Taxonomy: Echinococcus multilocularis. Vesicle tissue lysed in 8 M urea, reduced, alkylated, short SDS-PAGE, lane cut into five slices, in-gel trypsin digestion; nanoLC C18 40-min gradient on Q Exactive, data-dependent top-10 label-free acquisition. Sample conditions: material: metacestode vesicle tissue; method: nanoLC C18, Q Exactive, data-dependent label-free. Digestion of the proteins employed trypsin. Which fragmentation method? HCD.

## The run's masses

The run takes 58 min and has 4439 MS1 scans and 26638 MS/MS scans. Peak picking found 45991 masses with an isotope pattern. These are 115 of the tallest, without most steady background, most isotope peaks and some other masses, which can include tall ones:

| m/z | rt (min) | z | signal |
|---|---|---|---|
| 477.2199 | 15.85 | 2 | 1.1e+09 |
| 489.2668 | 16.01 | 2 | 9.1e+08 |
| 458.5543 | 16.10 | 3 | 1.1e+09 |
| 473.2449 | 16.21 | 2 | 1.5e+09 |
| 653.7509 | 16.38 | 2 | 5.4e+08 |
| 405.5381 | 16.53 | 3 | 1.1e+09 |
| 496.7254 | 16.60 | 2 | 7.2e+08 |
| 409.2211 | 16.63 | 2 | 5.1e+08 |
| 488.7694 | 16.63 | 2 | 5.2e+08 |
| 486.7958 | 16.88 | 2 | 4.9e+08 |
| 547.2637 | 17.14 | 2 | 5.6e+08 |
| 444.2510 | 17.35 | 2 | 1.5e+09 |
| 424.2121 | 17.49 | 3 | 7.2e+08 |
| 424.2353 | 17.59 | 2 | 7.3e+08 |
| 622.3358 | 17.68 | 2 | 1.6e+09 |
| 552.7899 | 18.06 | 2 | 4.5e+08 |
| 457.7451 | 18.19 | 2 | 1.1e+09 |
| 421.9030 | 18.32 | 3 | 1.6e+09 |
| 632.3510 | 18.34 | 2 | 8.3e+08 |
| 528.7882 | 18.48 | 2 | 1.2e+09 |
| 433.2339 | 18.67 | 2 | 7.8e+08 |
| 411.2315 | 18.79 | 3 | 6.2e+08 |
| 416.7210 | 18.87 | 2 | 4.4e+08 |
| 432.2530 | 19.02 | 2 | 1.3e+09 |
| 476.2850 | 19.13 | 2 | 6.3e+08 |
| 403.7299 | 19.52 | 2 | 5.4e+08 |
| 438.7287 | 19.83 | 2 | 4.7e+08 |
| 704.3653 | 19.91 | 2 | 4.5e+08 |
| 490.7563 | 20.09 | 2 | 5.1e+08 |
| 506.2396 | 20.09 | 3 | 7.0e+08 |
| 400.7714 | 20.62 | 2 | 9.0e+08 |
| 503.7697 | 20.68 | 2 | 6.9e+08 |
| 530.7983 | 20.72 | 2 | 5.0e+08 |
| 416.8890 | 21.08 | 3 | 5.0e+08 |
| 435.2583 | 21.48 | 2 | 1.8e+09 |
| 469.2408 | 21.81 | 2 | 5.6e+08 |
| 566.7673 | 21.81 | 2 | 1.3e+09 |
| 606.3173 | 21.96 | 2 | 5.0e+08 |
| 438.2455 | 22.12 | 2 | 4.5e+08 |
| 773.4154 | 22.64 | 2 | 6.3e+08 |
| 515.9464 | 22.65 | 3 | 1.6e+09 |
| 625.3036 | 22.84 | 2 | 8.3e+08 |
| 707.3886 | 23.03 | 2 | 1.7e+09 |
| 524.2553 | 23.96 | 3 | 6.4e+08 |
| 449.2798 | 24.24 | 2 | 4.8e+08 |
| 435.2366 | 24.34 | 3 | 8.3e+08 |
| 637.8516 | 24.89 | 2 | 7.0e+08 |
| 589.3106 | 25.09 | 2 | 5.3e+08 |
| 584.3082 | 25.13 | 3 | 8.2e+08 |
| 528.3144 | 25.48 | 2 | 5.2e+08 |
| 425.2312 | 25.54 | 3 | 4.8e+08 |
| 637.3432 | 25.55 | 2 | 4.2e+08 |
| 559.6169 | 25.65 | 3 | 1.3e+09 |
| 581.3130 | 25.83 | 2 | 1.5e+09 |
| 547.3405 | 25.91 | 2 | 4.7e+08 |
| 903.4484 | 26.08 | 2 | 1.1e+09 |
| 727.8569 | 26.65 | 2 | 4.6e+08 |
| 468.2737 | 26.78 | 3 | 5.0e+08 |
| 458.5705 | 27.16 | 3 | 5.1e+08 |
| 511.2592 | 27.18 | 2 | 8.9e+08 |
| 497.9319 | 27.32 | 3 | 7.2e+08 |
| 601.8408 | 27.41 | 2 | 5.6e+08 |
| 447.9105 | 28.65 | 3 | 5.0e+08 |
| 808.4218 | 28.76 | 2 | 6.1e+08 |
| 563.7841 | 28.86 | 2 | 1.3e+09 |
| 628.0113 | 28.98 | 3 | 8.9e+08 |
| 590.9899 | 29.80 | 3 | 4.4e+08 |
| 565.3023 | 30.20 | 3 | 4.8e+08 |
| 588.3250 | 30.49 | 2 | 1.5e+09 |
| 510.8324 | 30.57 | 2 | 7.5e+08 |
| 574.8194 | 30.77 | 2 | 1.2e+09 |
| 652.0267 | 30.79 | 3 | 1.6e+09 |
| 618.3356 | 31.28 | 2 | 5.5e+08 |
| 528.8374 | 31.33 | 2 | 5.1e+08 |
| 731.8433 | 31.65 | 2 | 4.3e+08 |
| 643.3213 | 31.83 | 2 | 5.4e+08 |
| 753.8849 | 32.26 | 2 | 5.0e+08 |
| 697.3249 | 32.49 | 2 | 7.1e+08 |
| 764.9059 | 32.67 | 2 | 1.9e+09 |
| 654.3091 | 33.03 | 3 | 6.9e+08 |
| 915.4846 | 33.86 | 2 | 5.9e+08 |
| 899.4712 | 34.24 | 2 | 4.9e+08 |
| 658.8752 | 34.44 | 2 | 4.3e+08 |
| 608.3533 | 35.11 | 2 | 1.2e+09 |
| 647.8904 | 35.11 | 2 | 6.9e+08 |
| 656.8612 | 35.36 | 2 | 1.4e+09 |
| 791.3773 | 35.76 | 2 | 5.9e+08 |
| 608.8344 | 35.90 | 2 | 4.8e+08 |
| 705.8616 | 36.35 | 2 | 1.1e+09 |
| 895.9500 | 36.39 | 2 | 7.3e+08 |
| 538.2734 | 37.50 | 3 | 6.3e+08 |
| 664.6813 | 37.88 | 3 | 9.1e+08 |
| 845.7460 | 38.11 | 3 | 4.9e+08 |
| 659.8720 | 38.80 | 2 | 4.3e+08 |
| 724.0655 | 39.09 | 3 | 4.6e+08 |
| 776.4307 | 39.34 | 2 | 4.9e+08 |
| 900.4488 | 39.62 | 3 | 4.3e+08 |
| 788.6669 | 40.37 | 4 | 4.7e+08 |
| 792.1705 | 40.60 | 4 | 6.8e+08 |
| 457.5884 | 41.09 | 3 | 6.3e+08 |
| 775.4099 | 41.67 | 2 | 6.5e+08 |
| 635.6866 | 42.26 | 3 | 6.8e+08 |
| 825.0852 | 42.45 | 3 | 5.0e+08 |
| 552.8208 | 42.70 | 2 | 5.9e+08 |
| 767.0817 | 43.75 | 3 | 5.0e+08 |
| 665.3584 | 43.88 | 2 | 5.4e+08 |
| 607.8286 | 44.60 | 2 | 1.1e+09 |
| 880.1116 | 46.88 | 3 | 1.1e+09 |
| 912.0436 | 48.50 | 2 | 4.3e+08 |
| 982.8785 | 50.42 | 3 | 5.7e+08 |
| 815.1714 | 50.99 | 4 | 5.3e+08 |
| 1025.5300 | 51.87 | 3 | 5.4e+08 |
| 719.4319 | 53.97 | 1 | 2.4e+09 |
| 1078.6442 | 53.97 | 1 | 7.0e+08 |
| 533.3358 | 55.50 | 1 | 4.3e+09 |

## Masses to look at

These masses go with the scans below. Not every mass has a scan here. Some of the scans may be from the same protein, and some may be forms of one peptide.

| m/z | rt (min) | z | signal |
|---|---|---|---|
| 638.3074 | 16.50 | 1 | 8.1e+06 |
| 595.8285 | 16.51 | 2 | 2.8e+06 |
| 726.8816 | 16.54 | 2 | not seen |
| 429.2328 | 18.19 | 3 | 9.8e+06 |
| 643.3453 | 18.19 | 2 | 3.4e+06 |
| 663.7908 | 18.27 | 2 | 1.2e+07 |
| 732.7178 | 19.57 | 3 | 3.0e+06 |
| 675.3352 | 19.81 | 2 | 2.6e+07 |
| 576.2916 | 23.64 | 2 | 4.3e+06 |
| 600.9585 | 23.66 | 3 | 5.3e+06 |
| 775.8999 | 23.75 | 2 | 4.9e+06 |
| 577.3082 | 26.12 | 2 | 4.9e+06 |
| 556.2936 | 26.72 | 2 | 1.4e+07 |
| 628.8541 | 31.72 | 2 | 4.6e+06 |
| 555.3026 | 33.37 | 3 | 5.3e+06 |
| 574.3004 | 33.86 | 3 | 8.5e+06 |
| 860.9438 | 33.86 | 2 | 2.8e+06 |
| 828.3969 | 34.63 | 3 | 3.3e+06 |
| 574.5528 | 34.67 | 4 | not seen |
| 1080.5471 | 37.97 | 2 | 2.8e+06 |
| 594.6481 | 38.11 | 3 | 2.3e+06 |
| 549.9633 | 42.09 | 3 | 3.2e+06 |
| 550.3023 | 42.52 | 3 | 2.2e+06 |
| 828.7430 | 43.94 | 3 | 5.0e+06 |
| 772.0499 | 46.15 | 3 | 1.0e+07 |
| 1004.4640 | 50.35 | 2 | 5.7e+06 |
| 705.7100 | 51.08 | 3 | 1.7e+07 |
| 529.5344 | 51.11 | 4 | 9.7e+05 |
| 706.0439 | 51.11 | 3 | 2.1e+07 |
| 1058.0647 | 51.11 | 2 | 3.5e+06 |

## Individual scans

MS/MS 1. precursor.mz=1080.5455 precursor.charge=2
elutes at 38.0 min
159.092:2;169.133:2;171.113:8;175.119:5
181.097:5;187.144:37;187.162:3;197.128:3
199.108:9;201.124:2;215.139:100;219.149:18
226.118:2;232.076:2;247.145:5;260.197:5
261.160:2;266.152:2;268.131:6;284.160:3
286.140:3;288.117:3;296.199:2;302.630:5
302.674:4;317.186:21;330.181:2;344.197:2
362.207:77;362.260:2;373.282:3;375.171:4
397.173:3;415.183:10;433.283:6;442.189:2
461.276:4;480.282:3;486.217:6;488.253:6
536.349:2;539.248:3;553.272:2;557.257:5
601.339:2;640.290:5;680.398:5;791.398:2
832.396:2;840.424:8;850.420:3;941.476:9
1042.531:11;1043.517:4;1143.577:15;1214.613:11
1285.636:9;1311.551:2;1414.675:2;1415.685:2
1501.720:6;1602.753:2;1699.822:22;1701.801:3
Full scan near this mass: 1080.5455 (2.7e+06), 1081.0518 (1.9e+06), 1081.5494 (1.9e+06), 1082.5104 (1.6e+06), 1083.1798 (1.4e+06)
Ion assignments:
b2 215.139
b3 362.207
a2 187.144
y16 1699.822
int. FV-CO 219.149
y10 1143.577
y11 1214.613
y9 1042.531
int. PTSE 415.183
int. PT 199.108
y8 941.476
y12 1285.636
int. PT-CO 171.113
y7 840.424
int. PTSEA 486.217
y14 1501.720
a4 433.283
int. PTS-H2O 268.131
y6 680.398
int. FV 247.145
int. PTSEAA 557.257
y2 260.197
int. PT-H2O 181.097
b4 461.276
int. SEA 288.117
int. PTS 286.140
y3 373.282
b2-H2O 197.128
y16^2+ 850.420
y4 536.349
y13 isotope 1415.685
int. LF 261.160
b3-H2O 344.197
y13 1414.675
y15 1602.753
Plausible peptides: {"TLFVPTSEAATTTC(+57.02)GSYLLK": "99%"}

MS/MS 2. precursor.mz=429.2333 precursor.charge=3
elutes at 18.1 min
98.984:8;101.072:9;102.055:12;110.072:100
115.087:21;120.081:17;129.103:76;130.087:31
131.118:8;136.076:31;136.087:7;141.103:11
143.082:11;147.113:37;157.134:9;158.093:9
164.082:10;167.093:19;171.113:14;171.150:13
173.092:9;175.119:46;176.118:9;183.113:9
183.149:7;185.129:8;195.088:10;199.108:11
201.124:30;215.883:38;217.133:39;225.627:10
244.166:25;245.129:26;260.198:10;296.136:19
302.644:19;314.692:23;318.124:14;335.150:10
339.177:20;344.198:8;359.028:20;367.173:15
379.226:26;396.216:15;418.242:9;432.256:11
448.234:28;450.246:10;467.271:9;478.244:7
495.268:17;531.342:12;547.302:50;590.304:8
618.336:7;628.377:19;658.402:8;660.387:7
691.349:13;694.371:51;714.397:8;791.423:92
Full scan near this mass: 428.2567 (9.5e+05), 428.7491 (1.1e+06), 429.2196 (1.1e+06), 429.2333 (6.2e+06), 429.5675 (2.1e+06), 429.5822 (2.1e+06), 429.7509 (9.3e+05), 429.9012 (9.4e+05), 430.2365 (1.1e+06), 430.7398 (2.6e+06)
Ion assignments:
immonium H 110.072
y6 791.423
y5 694.371
y4 547.302
y1 175.119
y3 448.234
y5-NH3^2+ 339.177
int. TGH 296.136
b5 495.268
immonium F 120.081
int. ATGH 367.173
y6^2+ 396.216
y2-NH3 318.124
y2 335.150
y1-NH3 158.093
b9-H2O^2+ 467.271
b2-NH3 183.113
int. PFV 344.198
b5-NH3 478.244
Plausible peptides: {"KATGHPFVLC(+57.02)R": "99%"}

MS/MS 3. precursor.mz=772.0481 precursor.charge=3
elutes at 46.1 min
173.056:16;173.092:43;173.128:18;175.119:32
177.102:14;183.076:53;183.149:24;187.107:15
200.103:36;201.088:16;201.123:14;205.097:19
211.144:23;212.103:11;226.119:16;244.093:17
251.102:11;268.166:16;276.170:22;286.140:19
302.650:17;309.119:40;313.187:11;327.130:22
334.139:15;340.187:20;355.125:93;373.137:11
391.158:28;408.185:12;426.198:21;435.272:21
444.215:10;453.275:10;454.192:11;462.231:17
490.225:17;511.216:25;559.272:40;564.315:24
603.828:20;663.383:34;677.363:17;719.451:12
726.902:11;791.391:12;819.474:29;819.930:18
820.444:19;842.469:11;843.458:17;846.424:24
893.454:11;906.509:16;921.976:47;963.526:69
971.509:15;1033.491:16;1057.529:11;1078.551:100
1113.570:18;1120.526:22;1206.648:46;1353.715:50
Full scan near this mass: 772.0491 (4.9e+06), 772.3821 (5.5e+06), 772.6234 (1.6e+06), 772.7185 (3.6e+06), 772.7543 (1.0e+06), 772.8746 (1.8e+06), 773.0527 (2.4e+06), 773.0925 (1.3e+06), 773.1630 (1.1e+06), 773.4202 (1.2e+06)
Ion assignments:
y10 1078.551
b4-H2O 355.125
y9 963.526
b2-H2O 183.076
y12 1353.715
y17^2+ 921.976
y11 1206.648
a2 173.092
y5 663.383
y1 175.119
y7 819.474
b6-H2O 511.216
y4 564.315
int. FK 276.170
y3 435.272
y11^2+ 603.828
int. GF 205.097
int. ADV 286.140
y15^2+ 819.930
y12^2+ 677.363
int. AGD 244.093
b2 201.088
int. GD 173.056
y8 906.509
int. FAD 334.139
y18^2+ 971.509
int. GF-CO 177.102
b5-H2O 454.192
y13^2+ 726.902
b4 373.137
y20^2+ 1057.529
Plausible peptides: {"EAGDVGFADVFKDGSGVVEFLR": "99%"}

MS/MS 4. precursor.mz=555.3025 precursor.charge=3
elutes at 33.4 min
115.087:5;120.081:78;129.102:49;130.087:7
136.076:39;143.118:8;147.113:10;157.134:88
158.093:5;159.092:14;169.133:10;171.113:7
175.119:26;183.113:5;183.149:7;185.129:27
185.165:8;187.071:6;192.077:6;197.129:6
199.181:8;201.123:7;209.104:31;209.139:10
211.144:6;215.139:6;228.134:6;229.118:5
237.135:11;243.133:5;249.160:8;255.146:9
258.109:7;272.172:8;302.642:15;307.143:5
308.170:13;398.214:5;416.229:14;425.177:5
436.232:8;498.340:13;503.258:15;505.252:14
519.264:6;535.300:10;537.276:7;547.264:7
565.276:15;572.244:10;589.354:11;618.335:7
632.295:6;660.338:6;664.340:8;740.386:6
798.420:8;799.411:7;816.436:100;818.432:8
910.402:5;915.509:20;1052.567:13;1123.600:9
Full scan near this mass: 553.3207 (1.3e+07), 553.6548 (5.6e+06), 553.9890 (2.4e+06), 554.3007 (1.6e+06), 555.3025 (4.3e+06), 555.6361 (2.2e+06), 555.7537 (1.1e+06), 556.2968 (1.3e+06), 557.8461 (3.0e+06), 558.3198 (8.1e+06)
Ion assignments:
y7 816.436
a2 157.134
b2 185.129
y1 175.119
y8 915.509
y4 505.252
immonium W 159.092
y9 1052.567
int. VAH 308.170
y10 1123.600
y7-H2O 798.420
y5 618.335
y7-NH3 799.411
int. EGA 258.109
y14^2+ 740.386
int. GAV 228.134
y1-NH3 158.093
Plausible peptides: {"ALEGAVAHVPTLGWSR": "99%"}

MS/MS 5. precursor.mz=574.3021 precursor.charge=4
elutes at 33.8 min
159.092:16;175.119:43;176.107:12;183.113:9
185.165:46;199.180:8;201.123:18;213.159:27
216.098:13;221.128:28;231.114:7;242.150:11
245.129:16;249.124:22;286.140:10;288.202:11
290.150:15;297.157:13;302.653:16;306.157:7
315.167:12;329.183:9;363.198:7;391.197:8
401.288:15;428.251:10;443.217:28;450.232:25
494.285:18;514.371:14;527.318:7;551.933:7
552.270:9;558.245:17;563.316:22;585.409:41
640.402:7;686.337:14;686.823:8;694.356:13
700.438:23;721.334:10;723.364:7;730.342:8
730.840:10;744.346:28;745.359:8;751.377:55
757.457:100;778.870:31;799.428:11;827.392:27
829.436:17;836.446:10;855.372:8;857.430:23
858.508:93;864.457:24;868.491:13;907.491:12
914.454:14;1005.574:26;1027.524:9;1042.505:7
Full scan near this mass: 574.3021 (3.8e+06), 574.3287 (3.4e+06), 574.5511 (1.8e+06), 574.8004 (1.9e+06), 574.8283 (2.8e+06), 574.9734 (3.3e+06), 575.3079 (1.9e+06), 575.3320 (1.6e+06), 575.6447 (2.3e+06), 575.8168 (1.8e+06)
Ion assignments:
a2 185.165
y1 175.119
y13^2+ 778.870
y3 443.217
y14^2+ 827.392
b2 213.159
y4 558.245
immonium W 159.092
y5 686.337
y7 914.454
int. VTN-H2O 297.157
y18^3+ 694.356
int. VTN 315.167
y6 799.428
y12^2+ isotope 730.840
y12-H2O^2+ 721.334
int. IVTN 428.251
y14^3+ isotope 552.270
int. TNL 329.183
y12^2+ 730.342
y11^2+ 686.823
y14^3+ 551.933
y8 1042.505
y2 306.157
b6 640.402
b5 527.318
Plausible peptides: {"VIVTNLPPSGSWQDLKDHMR picked at isotope +1": "99%"}

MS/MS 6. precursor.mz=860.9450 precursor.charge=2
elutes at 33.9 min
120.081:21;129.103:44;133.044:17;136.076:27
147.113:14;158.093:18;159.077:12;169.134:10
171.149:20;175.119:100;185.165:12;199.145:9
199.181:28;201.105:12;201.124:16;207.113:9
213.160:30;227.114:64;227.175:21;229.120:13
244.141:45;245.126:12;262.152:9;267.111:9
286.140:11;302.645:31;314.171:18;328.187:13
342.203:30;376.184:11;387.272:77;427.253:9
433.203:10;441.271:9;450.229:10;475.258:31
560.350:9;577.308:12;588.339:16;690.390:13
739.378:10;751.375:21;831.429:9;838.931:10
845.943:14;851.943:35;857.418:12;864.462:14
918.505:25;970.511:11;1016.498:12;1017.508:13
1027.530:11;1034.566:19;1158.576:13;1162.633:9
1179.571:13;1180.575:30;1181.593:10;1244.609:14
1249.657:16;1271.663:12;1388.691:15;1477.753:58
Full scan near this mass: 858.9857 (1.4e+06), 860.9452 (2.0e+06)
Ion assignments:
y1 175.119
b2-NH3 227.114
y14 1477.753
b2 244.141
parent-H2O^2+ 851.943
y7 751.375
y10 1034.566
y1-NH3 158.093
y12 1249.657
y8 864.462
b11 1158.576
b12 1271.663
y2-NH3 245.126
b8 857.418
b10 1027.530
b9 970.511
y4 450.229
y14^2+ 739.378
y4-NH3 433.203
y2 262.152
y11 1162.633
Plausible peptides: {"SRPMSQGLLGMISTSR": "99%"}

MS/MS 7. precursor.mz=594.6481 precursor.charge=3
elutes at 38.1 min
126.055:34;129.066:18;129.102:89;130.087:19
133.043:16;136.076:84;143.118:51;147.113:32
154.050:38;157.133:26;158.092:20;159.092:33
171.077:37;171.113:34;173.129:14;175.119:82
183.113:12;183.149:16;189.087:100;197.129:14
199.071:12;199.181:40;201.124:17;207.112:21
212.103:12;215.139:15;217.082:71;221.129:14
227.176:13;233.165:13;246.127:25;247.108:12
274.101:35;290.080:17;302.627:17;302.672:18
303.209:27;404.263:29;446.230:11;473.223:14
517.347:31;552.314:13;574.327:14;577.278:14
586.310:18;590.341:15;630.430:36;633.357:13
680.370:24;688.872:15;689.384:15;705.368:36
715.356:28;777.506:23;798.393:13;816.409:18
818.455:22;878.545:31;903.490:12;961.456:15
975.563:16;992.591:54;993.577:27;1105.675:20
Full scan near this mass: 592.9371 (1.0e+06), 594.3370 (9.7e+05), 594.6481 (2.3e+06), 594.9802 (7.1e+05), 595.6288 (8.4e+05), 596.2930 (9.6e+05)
Ion assignments:
y1-H2O 129.102
y5 705.368
immonium W 159.092
y1 147.113
b6 715.356
y2 303.209
y6 818.455
y1-NH3 130.087
b7 816.409
b5 586.310
y4 590.341
b4 473.223
b7-H2O 798.393
Plausible peptides: {"RNAMLETFIDTWRK picked at isotope +1": "99%"}

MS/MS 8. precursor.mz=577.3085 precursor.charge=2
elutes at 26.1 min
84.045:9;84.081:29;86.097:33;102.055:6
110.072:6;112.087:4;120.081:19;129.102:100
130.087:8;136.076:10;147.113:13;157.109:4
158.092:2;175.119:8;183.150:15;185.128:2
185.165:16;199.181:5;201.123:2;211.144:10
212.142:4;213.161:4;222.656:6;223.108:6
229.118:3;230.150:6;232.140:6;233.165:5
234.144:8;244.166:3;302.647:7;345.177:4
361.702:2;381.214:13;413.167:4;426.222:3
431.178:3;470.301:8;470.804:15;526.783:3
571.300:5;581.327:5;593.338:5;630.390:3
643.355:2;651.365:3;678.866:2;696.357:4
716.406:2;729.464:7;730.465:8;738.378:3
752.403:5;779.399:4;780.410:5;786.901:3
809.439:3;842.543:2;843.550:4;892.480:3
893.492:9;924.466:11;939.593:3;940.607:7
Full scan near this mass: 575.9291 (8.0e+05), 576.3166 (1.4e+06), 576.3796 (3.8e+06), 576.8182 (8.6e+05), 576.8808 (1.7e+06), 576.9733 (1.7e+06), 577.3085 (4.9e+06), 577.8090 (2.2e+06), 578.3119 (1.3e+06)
Ion assignments:
y1-H2O 129.102
immonium L/I 86.097
immonium K-NH3 84.081
immonium F 120.081
y1 147.113
y3 381.214
y8 924.466
y1-NH3 130.087
y2 234.144
b2 230.150
y5 581.327
y6 696.357
b2-H2O 212.142
b3 345.177
y9^2+ 526.783
int. DLDS 431.178
y7 809.439
Plausible peptides: {"TKDLDSIFSK": "99%"}
Another precursor seems to contribute: LVPLVQNLKK/2 at m/z 576.38, with b2 213.161, y5 630.390, y6 729.464, y7 842.543, y8 939.593

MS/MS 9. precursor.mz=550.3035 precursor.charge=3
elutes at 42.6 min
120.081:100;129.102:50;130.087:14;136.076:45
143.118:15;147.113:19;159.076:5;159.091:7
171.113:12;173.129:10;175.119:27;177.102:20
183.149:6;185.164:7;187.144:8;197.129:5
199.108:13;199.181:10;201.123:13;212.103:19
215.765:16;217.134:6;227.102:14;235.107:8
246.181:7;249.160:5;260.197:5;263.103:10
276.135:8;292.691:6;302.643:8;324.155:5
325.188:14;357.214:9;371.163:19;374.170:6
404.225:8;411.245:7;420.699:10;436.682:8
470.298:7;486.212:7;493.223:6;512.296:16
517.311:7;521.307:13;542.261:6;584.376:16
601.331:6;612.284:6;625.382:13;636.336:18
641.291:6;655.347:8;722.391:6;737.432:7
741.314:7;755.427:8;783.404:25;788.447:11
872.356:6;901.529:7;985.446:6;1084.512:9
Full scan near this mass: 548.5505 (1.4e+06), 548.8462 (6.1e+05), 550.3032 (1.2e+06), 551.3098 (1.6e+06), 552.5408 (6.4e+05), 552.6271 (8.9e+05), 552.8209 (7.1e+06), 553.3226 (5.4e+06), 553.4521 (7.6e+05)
Ion assignments:
immonium F 120.081
immonium Y 136.076
y1 175.119
a2 177.102
y4 512.296
y5 625.382
y6 788.447
int. PPEFAL 655.347
y7 901.529
y3 411.245
int. PPEFA 542.261
int. PEF 374.170
int. PPE 324.155
Plausible peptides: {"GFPPEFALYLTHVR picked at isotope +2": "75%"}

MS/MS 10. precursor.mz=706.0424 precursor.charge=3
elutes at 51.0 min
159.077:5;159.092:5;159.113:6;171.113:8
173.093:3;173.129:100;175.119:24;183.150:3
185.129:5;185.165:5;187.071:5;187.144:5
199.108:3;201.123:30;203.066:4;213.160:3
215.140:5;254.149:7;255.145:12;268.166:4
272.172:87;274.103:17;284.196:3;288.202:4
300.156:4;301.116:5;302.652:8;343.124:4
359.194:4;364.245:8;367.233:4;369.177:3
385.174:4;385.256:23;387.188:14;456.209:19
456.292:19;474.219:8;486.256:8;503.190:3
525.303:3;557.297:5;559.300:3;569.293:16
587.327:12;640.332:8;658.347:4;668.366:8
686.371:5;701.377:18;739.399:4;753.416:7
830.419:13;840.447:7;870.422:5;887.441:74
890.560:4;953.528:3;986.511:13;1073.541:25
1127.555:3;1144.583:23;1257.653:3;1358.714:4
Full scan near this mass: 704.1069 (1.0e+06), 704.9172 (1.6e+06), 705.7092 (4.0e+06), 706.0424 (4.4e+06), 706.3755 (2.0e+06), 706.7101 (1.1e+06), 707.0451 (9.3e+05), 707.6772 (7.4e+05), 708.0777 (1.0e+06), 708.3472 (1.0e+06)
Ion assignments:
a2 173.129
y2 272.172
y8 887.441
b2 201.123
y10 1073.541
y1 175.119
y3 385.256
y11 1144.583
y4 456.292
b5-H2O 456.209
y6 701.377
int. SDA 274.103
b6-H2O 569.293
int. ISDA 387.188
y7 830.419
y9 986.511
y2-NH3 255.145
b7-H2O 668.366
b5 474.219
int. VA 171.113
b9-H2O 840.447
int. AL 185.129
int. DA 187.071
b7 686.371
int. LV-CO 185.165
int. TI-CO 187.144
y8-NH3 870.422
int. AS 159.077
int. GEN 301.116
int. TI 215.140
b4-H2O 385.174
int. SD 203.066
int. DAL 300.156
y13 1358.714
b8-H2O 739.399
int. LV 213.160
y12 1257.653
y11-NH3 1127.555
int. AT 173.093
b10-H2O 953.528
int. ALV 284.196
Plausible peptides: {"SISDALVATIASVGENMAIPR picked at isotope +1": "99%"}

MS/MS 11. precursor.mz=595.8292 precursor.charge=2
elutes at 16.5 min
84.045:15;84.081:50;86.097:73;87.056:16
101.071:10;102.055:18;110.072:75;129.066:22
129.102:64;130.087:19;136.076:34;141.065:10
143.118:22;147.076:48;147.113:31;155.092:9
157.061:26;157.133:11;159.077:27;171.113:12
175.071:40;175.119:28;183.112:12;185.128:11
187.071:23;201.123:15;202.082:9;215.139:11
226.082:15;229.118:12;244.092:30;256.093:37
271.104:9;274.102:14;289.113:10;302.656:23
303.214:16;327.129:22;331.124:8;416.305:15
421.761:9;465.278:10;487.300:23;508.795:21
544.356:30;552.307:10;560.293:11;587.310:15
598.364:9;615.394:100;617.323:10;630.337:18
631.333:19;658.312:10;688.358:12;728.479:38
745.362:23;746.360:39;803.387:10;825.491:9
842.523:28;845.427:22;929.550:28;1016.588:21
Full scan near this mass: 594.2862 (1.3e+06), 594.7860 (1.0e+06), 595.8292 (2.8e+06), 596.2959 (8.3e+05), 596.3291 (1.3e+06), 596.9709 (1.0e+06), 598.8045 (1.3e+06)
Ion assignments:
y5 615.394
immonium L/I 86.097
y1-H2O 129.102
immonium K-NH3 84.081
a2 147.076
b2 175.071
y6 728.479
y1 147.113
y4 544.356
b3-H2O 244.092
y8 929.550
y7 842.523
b2-H2O 157.061
y9^2+ 508.795
y9 1016.588
y1-NH3 130.087
y2 303.214
immonium N 87.056
parent-NH3^2+ 587.310
immonium Q-NH3 84.045
int. LA 185.128
int. LA-CO 157.133
immonium Q 101.071
y10^2+ 552.307
y8^2+ 465.278
int. SSN 289.113
y7^2+ 421.761
int. SN 202.082
y5-NH3 598.364
y7-NH3 825.491
int. SSN-H2O 271.104
b4-H2O 331.124
Plausible peptides: {"SSSSNLAQLRK": "99%"}

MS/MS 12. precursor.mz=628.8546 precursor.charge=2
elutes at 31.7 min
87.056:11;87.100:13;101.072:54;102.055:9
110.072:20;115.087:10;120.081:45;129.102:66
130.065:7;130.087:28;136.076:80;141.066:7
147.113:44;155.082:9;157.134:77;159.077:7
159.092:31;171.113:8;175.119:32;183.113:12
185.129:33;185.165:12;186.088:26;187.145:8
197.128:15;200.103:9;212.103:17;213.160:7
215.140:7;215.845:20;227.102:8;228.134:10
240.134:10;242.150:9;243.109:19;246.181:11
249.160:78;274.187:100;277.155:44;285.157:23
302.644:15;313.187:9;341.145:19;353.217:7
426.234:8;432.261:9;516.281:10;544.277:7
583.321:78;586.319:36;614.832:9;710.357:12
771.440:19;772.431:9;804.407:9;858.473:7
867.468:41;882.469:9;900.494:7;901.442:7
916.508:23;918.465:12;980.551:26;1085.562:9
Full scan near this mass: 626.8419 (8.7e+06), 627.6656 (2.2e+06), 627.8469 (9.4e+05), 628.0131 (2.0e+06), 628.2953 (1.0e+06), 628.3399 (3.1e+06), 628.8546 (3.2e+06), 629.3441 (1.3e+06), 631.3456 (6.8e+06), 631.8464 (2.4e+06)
Ion assignments:
y2 274.187
immonium Y 136.076
a2 249.160
y5 583.321
b2 277.155
y8 867.468
y1 175.119
y9 980.551
int. IGN 285.157
b7 771.440
immonium N 87.056
b5-NH3 544.277
Plausible peptides: {"IYIGNLPPDVR": "99%"}

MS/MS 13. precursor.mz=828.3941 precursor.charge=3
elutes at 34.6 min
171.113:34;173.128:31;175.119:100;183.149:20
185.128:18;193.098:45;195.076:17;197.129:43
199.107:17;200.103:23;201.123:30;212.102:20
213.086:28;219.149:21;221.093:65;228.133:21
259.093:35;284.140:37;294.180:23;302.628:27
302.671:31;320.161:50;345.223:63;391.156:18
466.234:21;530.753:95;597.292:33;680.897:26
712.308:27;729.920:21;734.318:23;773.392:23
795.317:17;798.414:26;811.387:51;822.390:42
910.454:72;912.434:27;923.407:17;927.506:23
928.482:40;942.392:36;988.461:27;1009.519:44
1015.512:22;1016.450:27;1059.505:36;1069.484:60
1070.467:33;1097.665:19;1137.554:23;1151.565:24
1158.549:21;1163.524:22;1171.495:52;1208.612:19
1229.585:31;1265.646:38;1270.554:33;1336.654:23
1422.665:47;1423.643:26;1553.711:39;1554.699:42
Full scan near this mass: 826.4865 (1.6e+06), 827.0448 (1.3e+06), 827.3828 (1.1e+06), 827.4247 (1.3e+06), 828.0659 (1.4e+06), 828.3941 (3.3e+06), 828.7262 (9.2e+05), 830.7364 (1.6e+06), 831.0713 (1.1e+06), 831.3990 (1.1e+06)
Ion assignments:
y1 175.119
y9^2+ 530.753
y3 345.223
b18^2+ 1069.484
b12 1422.665
parent-NH3^3+ 822.390
y12^2+ 734.318
y20^2+ 1163.524
y8^2+ 466.234
Plausible peptides: {"RGPPFAFIEYEDERDAEDAVR picked at isotope +1": "90%"}

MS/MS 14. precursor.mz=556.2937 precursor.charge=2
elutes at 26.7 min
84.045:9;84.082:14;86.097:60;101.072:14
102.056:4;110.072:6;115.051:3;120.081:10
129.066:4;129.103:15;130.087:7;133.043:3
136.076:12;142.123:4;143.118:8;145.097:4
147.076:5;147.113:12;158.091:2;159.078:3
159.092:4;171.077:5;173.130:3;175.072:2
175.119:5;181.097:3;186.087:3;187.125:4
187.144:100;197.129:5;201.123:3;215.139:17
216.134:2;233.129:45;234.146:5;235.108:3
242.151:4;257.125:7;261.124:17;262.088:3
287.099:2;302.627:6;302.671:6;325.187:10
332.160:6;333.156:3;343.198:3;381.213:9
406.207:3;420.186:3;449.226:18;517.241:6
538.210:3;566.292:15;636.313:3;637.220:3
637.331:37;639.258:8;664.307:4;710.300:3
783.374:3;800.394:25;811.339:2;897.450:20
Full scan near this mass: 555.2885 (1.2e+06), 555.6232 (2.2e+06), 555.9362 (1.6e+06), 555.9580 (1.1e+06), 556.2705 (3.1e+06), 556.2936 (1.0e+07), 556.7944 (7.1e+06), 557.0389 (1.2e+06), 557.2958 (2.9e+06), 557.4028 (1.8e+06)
Ion assignments:
a2 187.144
immonium L/I 86.097
int. PY-CO 233.129
y6 637.331
y7 800.394
y8 897.450
y8^2+ 449.226
b2 215.139
int. PY 261.124
y1-H2O 129.103
y5 566.292
immonium Q 101.072
immonium K-NH3 84.082
immonium Y 136.076
y1 147.113
immonium F 120.081
y3 381.213
immonium Q-NH3 84.045
y1-NH3 130.087
int. AGQ 257.125
int. PYA 332.160
int. PYAGQ 517.241
b2-H2O 197.129
y2 234.146
int. PYAGQF 664.307
int. GQ 186.087
int. GQF 333.156
int. YAGQ 420.186
y7-NH3 783.374
int. YA 235.108
y2-H2O 216.134
int. GQ-CO 158.091
Plausible peptides: {"TLPYAGQFSK": "99%"}
Another precursor seems to contribute: GAITIIGGGDTATC(+57.02)C(+57.02)AK/3 at m/z 555.94, with b2 129.066, b3 242.151, b4 343.198, y4 538.210, y5 639.258, y6 710.300, y7 811.339

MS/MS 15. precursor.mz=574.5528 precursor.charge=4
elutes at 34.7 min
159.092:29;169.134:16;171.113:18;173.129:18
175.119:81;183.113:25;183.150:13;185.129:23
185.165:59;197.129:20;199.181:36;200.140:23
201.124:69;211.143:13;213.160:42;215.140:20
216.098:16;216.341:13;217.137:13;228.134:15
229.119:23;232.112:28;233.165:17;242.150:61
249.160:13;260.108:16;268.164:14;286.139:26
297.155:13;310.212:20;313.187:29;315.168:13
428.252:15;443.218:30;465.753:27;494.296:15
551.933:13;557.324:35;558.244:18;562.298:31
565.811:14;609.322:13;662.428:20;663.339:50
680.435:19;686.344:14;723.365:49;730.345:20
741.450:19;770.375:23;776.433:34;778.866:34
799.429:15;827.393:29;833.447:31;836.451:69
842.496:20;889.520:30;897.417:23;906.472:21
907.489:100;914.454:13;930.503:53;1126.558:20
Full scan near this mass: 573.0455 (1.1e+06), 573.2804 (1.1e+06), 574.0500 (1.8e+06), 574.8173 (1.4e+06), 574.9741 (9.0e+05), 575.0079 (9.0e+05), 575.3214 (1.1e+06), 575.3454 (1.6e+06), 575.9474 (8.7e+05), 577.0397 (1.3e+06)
Ion assignments:
y1 175.119
a2 185.165
b18^3+ 663.339
b2 213.160
y13^2+ 778.866
y3 443.218
y14^2+ 827.393
immonium W 159.092
y7-NH3 897.417
y12^2+ 730.345
y4 558.244
y6 799.429
int. IVTN 428.252
y5 686.344
int. VTN-H2O 297.155
y7 914.454
int. VTN 315.168
y14^3+ 551.933
Plausible peptides: {"VIVTNLPPSGSWQDLKDHMR picked at isotope +2": "98%"}

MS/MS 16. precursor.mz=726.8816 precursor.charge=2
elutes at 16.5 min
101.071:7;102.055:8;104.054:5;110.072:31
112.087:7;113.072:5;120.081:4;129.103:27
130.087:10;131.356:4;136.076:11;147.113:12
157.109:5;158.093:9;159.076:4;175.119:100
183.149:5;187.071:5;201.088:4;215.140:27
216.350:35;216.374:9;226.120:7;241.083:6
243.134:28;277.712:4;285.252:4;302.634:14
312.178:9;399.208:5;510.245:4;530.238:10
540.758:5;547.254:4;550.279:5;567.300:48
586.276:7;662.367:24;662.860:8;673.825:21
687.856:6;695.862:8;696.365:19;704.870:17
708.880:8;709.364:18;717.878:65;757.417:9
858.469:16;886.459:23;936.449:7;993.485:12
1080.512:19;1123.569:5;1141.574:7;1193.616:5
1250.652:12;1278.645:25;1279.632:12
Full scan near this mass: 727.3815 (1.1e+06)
Ion assignments:
y1 175.119
parent-H2O^2+ 717.878
y5 567.300
immonium H 110.072
b2 243.134
a2 215.140
b12 1278.645
y12^2+ 662.367
b8 886.459
y10-NH3 1080.512
a8 858.469
y9-NH3 993.485
a12 1250.652
y1-NH3 158.093
y2 312.178
b7 757.417
a1 102.055
immonium R-NH3 112.087
y5-NH3 550.279
y10-NH3^2+ 540.758
b11-H2O 1123.569
y1-H2O 157.109
int. GT 159.076
Plausible peptides: {"ELLSGTREPGTHR": "99%"}

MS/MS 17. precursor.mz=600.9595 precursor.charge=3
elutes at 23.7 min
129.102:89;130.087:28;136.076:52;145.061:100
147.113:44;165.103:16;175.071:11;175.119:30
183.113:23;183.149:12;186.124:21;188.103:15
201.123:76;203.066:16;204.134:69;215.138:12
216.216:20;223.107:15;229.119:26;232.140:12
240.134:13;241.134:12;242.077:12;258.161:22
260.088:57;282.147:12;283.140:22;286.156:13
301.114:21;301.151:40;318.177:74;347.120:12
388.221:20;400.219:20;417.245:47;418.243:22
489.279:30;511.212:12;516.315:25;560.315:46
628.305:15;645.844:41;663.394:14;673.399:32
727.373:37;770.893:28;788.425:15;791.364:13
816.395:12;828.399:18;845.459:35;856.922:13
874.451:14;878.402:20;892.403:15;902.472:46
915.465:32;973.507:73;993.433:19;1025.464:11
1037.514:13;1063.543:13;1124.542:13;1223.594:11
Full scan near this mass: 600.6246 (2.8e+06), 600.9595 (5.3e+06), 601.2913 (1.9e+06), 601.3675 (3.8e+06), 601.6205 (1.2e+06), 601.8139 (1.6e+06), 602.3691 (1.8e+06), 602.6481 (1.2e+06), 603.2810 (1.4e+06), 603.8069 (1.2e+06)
Ion assignments:
b2 145.061
y1-H2O 129.102
y3 318.177
y2 204.134
b3 260.088
immonium Y 136.076
y4 417.245
y1 147.113
y12^2+ 645.844
y3-NH3 301.151
y13^2+ 727.373
y14^2+ 770.893
y1-NH3 130.087
y5 516.315
y2-H2O 186.124
y4-NH3 400.219
y15^2+ 828.399
int. DS 203.066
y16^2+ 856.922
y10 1063.543
b3-H2O 242.077
b4 347.120
int. DS-CO 175.071
Plausible peptides: {"SGDSYARPTSDFVVNGK picked at isotope +1": "99%"}

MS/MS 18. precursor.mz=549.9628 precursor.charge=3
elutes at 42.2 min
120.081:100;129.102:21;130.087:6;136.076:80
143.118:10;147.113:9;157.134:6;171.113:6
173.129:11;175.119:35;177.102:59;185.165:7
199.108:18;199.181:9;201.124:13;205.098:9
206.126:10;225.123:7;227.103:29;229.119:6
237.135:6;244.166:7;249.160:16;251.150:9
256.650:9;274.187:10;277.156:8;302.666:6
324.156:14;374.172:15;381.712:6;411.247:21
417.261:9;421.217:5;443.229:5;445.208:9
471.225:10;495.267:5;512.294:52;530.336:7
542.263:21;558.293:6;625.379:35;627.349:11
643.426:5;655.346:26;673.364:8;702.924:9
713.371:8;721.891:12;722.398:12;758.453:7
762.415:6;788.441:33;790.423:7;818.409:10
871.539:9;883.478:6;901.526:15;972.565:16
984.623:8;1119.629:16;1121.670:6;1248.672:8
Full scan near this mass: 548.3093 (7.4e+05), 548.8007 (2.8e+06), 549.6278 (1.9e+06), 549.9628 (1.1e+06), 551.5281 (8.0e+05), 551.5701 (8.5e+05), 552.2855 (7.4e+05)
Ion assignments:
immonium F 120.081
immonium Y 136.076
a2 177.102
y4 512.294
y5 625.379
y1 175.119
y6 788.441
int. PE 227.103
int. PPEFAL 655.346
y3 411.247
int. PPEFA 542.263
int. PE-CO 199.108
y9 1119.629
y8 972.565
int. LY-CO 249.160
int. PEF 374.172
y7 901.526
int. PPE 324.156
y12^2+ isotope 722.398
y12^2+ 721.891
int. FPPE 471.225
y2 274.187
y3^2+ 206.126
y4^2+ 256.650
int. PEFA 445.208
b2 205.098
y11^2+ 673.364
y10 1248.672
int. LY 277.156
int. HV 237.135
int. PEFAL 558.293
y4-NH3 495.267
Plausible peptides: {"GFPPEFALYLTHVR picked at isotope +1": "99%"}

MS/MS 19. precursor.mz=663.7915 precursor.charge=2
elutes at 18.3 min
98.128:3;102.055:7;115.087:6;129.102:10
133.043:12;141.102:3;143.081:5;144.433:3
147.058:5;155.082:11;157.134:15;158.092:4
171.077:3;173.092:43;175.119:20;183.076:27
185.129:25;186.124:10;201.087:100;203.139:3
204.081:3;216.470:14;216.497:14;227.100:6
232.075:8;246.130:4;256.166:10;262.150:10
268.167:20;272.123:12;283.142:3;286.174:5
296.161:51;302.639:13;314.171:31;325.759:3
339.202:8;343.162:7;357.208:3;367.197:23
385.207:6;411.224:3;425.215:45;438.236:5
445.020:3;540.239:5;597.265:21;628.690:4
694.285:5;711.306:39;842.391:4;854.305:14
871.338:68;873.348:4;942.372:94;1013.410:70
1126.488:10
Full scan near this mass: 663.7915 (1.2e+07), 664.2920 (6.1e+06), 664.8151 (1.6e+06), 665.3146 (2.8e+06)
Ion assignments:
b2 201.087
y8 942.372
y9 1013.410
y7 871.338
b3-H2O 296.161
y3 425.215
a2 173.092
y6 711.306
b3 314.171
b2-H2O 183.076
int. AL 185.129
b4-H2O 367.197
y5 597.265
y1 175.119
int. AL-CO 157.134
y7-NH3 854.305
immonium C(cam) 133.043
y10 1126.488
y2 262.150
int. ALA 256.166
int. AC(+57.02) 232.075
a1 102.055
int. AA-CO 115.087
b4 385.207
y4 540.239
y6-NH3 694.285
a3 286.174
int. AA 143.081
b5-H2O 438.236
y1-NH3 158.092
int. AC(+57.02)-CO 204.081
Plausible peptides: {"EALAAC(+57.02)NGDYSR": "99%"}

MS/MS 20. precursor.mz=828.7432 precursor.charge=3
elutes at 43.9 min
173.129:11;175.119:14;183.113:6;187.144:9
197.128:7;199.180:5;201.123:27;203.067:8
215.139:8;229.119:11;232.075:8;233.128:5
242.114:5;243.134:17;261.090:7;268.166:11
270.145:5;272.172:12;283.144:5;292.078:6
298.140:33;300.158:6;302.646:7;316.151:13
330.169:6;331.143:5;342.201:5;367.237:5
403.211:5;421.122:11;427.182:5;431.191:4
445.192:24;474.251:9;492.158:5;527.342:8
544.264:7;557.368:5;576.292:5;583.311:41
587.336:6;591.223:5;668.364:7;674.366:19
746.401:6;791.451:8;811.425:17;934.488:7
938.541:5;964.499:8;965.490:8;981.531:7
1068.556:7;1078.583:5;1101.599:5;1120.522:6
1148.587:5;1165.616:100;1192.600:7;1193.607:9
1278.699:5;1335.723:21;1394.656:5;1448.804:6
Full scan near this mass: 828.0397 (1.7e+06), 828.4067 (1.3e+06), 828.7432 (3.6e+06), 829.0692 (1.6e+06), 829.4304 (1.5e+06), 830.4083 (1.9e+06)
Ion assignments:
y11 1165.616
y11^2+ 583.311
b3-H2O 298.140
int. SL 201.123
b4 445.192
y13 1335.723
y6 674.366
y7 811.425
int. LE 243.134
y1 175.119
b3 316.151
y2 272.172
int. EV 229.119
int. C(+57.02)ME 421.122
int. SL-CO 173.129
int. GLP 268.166
y4 474.251
int. AC(+57.02) 232.075
b2 203.067
int. LE-CO 215.139
y9-NH3 964.499
y13^2+ 668.364
int. ME 261.090
b5 544.264
y10 1068.556
y9 981.531
int. SL-H2O 183.113
int. EVA 300.158
int. C(+57.02)M 292.078
int. SLE 330.169
y14 1448.804
y5 587.336
y12 1278.699
b4-H2O 427.182
y11-NH3 1148.587
int. AC(+57.02)ME 492.158
int. LEV 342.201
int. VAC(+57.02) 331.143
int. PSG 242.114
y3 403.211
Plausible peptides: {"DSLEVAC(+57.02)MELGLPSGLHSIAMPR picked at isotope +1": "99%"}

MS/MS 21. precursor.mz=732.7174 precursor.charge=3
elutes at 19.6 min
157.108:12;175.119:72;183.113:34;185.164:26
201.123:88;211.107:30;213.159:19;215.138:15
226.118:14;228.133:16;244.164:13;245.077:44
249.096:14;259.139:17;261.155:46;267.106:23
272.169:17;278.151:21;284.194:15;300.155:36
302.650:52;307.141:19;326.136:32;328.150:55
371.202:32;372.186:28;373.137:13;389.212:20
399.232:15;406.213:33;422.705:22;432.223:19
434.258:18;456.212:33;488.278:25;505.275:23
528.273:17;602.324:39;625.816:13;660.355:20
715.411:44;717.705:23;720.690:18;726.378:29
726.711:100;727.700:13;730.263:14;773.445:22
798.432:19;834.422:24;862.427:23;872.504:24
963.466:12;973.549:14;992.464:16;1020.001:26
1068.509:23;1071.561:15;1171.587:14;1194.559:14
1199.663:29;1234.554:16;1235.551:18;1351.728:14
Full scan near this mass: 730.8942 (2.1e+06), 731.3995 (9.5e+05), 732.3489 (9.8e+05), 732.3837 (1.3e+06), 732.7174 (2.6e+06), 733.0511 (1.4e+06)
Ion assignments: no ion series assigned
Plausible peptides: none found

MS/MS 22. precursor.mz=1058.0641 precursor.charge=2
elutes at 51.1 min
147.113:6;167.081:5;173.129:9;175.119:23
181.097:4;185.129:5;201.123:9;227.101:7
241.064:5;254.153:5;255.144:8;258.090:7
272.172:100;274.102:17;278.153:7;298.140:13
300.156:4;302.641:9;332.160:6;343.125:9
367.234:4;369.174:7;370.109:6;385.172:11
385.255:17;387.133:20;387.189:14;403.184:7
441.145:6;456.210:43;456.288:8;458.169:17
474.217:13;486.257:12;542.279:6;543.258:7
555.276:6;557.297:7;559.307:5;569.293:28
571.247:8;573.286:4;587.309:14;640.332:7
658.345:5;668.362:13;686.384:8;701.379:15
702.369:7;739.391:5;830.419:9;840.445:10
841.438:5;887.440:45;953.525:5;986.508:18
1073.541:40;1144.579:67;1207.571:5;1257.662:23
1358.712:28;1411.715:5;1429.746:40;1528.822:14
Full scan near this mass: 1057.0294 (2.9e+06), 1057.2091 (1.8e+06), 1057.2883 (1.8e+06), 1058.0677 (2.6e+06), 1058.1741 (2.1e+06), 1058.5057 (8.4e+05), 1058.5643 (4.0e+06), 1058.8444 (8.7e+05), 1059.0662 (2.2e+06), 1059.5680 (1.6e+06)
Ion assignments:
y2 272.172
y11 1144.579
y8 887.440
b5-H2O 456.210
y14 1429.746
y10 1073.541
b6-H2O 569.293
y13 1358.712
y12 1257.662
y1 175.119
y9 986.508
y3 385.255
int. SDA 274.102
y6 701.379
int. ISDA 387.189
y15 1528.822
b6 587.309
b5 474.217
b7-H2O 668.362
b4-H2O 385.172
b9-H2O 840.445
y7 830.419
a2 173.129
b2 201.123
y2-NH3 255.144
y4 456.288
b4 403.184
int. AL 185.129
a6 559.307
b10-H2O 953.525
int. DAL 300.156
Plausible peptides: {"SISDALVATIASVGENMAIPR": "99%"}

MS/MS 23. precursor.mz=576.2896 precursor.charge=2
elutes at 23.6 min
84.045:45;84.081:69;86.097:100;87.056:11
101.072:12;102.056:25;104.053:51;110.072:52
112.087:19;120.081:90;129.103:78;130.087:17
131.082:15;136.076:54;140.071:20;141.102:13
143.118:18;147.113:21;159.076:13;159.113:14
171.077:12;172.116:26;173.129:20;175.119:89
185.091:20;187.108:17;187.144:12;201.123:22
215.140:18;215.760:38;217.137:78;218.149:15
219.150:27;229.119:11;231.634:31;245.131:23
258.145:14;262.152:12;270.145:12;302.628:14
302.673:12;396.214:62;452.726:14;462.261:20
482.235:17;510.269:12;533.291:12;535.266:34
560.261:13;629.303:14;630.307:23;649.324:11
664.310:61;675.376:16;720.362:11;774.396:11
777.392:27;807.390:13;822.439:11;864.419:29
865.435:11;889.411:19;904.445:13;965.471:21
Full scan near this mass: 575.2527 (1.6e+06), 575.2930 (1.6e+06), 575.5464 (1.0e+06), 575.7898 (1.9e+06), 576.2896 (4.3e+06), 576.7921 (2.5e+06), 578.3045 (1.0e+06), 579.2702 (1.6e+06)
Ion assignments:
immonium L/I 86.097
y1 175.119
y5 664.310
immonium E-H2O 84.045
y4 535.266
y7 864.419
y6 777.392
immonium E 102.056
y8 965.471
immonium R-NH3 112.087
b2 187.108
a2 159.113
b3-H2O 270.145
Plausible peptides: {"VSTSIESLC(+57.02)R": "99%"}

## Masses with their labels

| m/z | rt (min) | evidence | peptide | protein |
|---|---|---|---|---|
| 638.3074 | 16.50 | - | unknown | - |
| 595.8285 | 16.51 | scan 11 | SSSSNLAQLRK | Elongation factor Ts, mitochondrial (A0A087VZ37) |
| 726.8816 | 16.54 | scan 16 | ELLSGTREPGTHR | Elongation factor Ts, mitochondrial (A0A087VZ37) |
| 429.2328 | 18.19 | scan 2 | KATGHPFVLC(+57.02)R | Elongation factor Ts, mitochondrial (A0A087VZ37) |
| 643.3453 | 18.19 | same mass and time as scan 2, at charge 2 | KATGHPFVLC(+57.02)R | Elongation factor Ts, mitochondrial (A0A087VZ37) |
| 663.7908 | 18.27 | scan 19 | EALAAC(+57.02)NGDYSR | Elongation factor Ts, mitochondrial (A0A087VZ37) |
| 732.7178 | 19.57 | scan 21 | unknown | - |
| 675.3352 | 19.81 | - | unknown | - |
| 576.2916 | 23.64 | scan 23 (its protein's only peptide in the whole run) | VSTSIESLC(+57.02)R | non-specific serine/threonine protein kinase (A0A068Y9J6) (rests on one peptide) |
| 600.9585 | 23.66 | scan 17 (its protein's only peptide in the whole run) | SGDSYARPTSDFVVNGK picked at isotope +1 | non-specific serine/threonine protein kinase (A0A068Y9J6) (rests on one peptide) |
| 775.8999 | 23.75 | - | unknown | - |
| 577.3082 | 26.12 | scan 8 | TKDLDSIFSK | Arginine:serine rich splicing factor (A0A068YEI4) |
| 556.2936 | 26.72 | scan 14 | TLPYAGQFSK | Elongation factor Ts, mitochondrial (A0A087VZ37) |
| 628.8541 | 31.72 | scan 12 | IYIGNLPPDVR | Arginine:serine rich splicing factor (A0A068YEI4) |
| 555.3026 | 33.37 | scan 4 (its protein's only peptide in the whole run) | ALEGAVAHVPTLGWSR | Ubiquinone biosynthesis protein (A0A068Y2R6) (rests on one peptide) |
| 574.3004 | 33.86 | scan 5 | VIVTNLPPSGSWQDLKDHMR picked at isotope +1 | Arginine:serine rich splicing factor (A0A068YEI4) |
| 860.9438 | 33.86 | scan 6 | SRPMSQGLLGMISTSR | Elongation factor Ts, mitochondrial (A0A087VZ37) |
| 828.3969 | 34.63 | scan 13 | RGPPFAFIEYEDERDAEDAVR picked at isotope +1 | Arginine:serine rich splicing factor (A0A068YEI4) |
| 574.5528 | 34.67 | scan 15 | VIVTNLPPSGSWQDLKDHMR picked at isotope +2 | Arginine:serine rich splicing factor (A0A068YEI4) |
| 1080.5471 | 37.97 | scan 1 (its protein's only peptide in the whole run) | TLFVPTSEAATTTC(+57.02)GSYLLK | Hypothetical transcript (A0A068Y165) (rests on one peptide) |
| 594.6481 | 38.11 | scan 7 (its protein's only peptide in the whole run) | RNAMLETFIDTWRK picked at isotope +1 | Hypothetical transcript (A0A068Y165) (rests on one peptide) |
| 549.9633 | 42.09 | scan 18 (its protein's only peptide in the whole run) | GFPPEFALYLTHVR picked at isotope +1 | non-specific serine/threonine protein kinase (A0A068Y9J6) (rests on one peptide) |
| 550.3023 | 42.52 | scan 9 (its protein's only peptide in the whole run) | GFPPEFALYLTHVR picked at isotope +2 (uncertain) | non-specific serine/threonine protein kinase (A0A068Y9J6), if the peptide is right (rests on one peptide) |
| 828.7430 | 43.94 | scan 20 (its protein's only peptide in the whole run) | DSLEVAC(+57.02)MELGLPSGLHSIAMPR picked at isotope +1 | Ubiquinone biosynthesis protein (A0A068Y2R6) (rests on one peptide) |
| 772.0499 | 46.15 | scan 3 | EAGDVGFADVFKDGSGVVEFLR | Arginine:serine rich splicing factor (A0A068YEI4) |
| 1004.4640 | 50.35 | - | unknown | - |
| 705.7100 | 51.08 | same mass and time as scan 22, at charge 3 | SISDALVATIASVGENMAIPR | Elongation factor Ts, mitochondrial (A0A087VZ37) |
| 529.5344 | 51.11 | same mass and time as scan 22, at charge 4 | SISDALVATIASVGENMAIPR | Elongation factor Ts, mitochondrial (A0A087VZ37) |
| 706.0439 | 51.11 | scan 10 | SISDALVATIASVGENMAIPR picked at isotope +1 | Elongation factor Ts, mitochondrial (A0A087VZ37) |
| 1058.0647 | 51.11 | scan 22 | SISDALVATIASVGENMAIPR | Elongation factor Ts, mitochondrial (A0A087VZ37) |

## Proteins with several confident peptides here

- Scans 1 and 7: 2 peptides of Hypothetical transcript (EmuJ_000316200, A0A068Y165). These scans cover residues 63-82 and 118-131 of its 292 residues.
- Scans 2, 6, 10, 11, 14, 16, 19 and 22: 7 peptides of Elongation factor Ts, mitochondrial (EmuJ_000126100, A0A087VZ37). These scans cover residues 3-35, 57-72, 106-118 and 126-156 of its 292 residues.
- Scans 3, 5, 8, 12, 13 and 15: 5 peptides of Arginine:serine rich splicing factor (EmuJ_001092500, A0A068YEI4). These scans cover residues 476-496, 509-529 and 572-613 of its 680 residues.
- Scans 4 and 20: 2 peptides of Ubiquinone biosynthesis protein (EmuJ_000463900, A0A068Y2R6). These scans cover residues 99-137 of its 333 residues.
- Scans 17, 18 and 23: 3 peptides of non-specific serine/threonine protein kinase (A0A068Y9J6). These scans cover residues 20-36 and 264-287 of its 378 residues. Scan 9 may belong here too.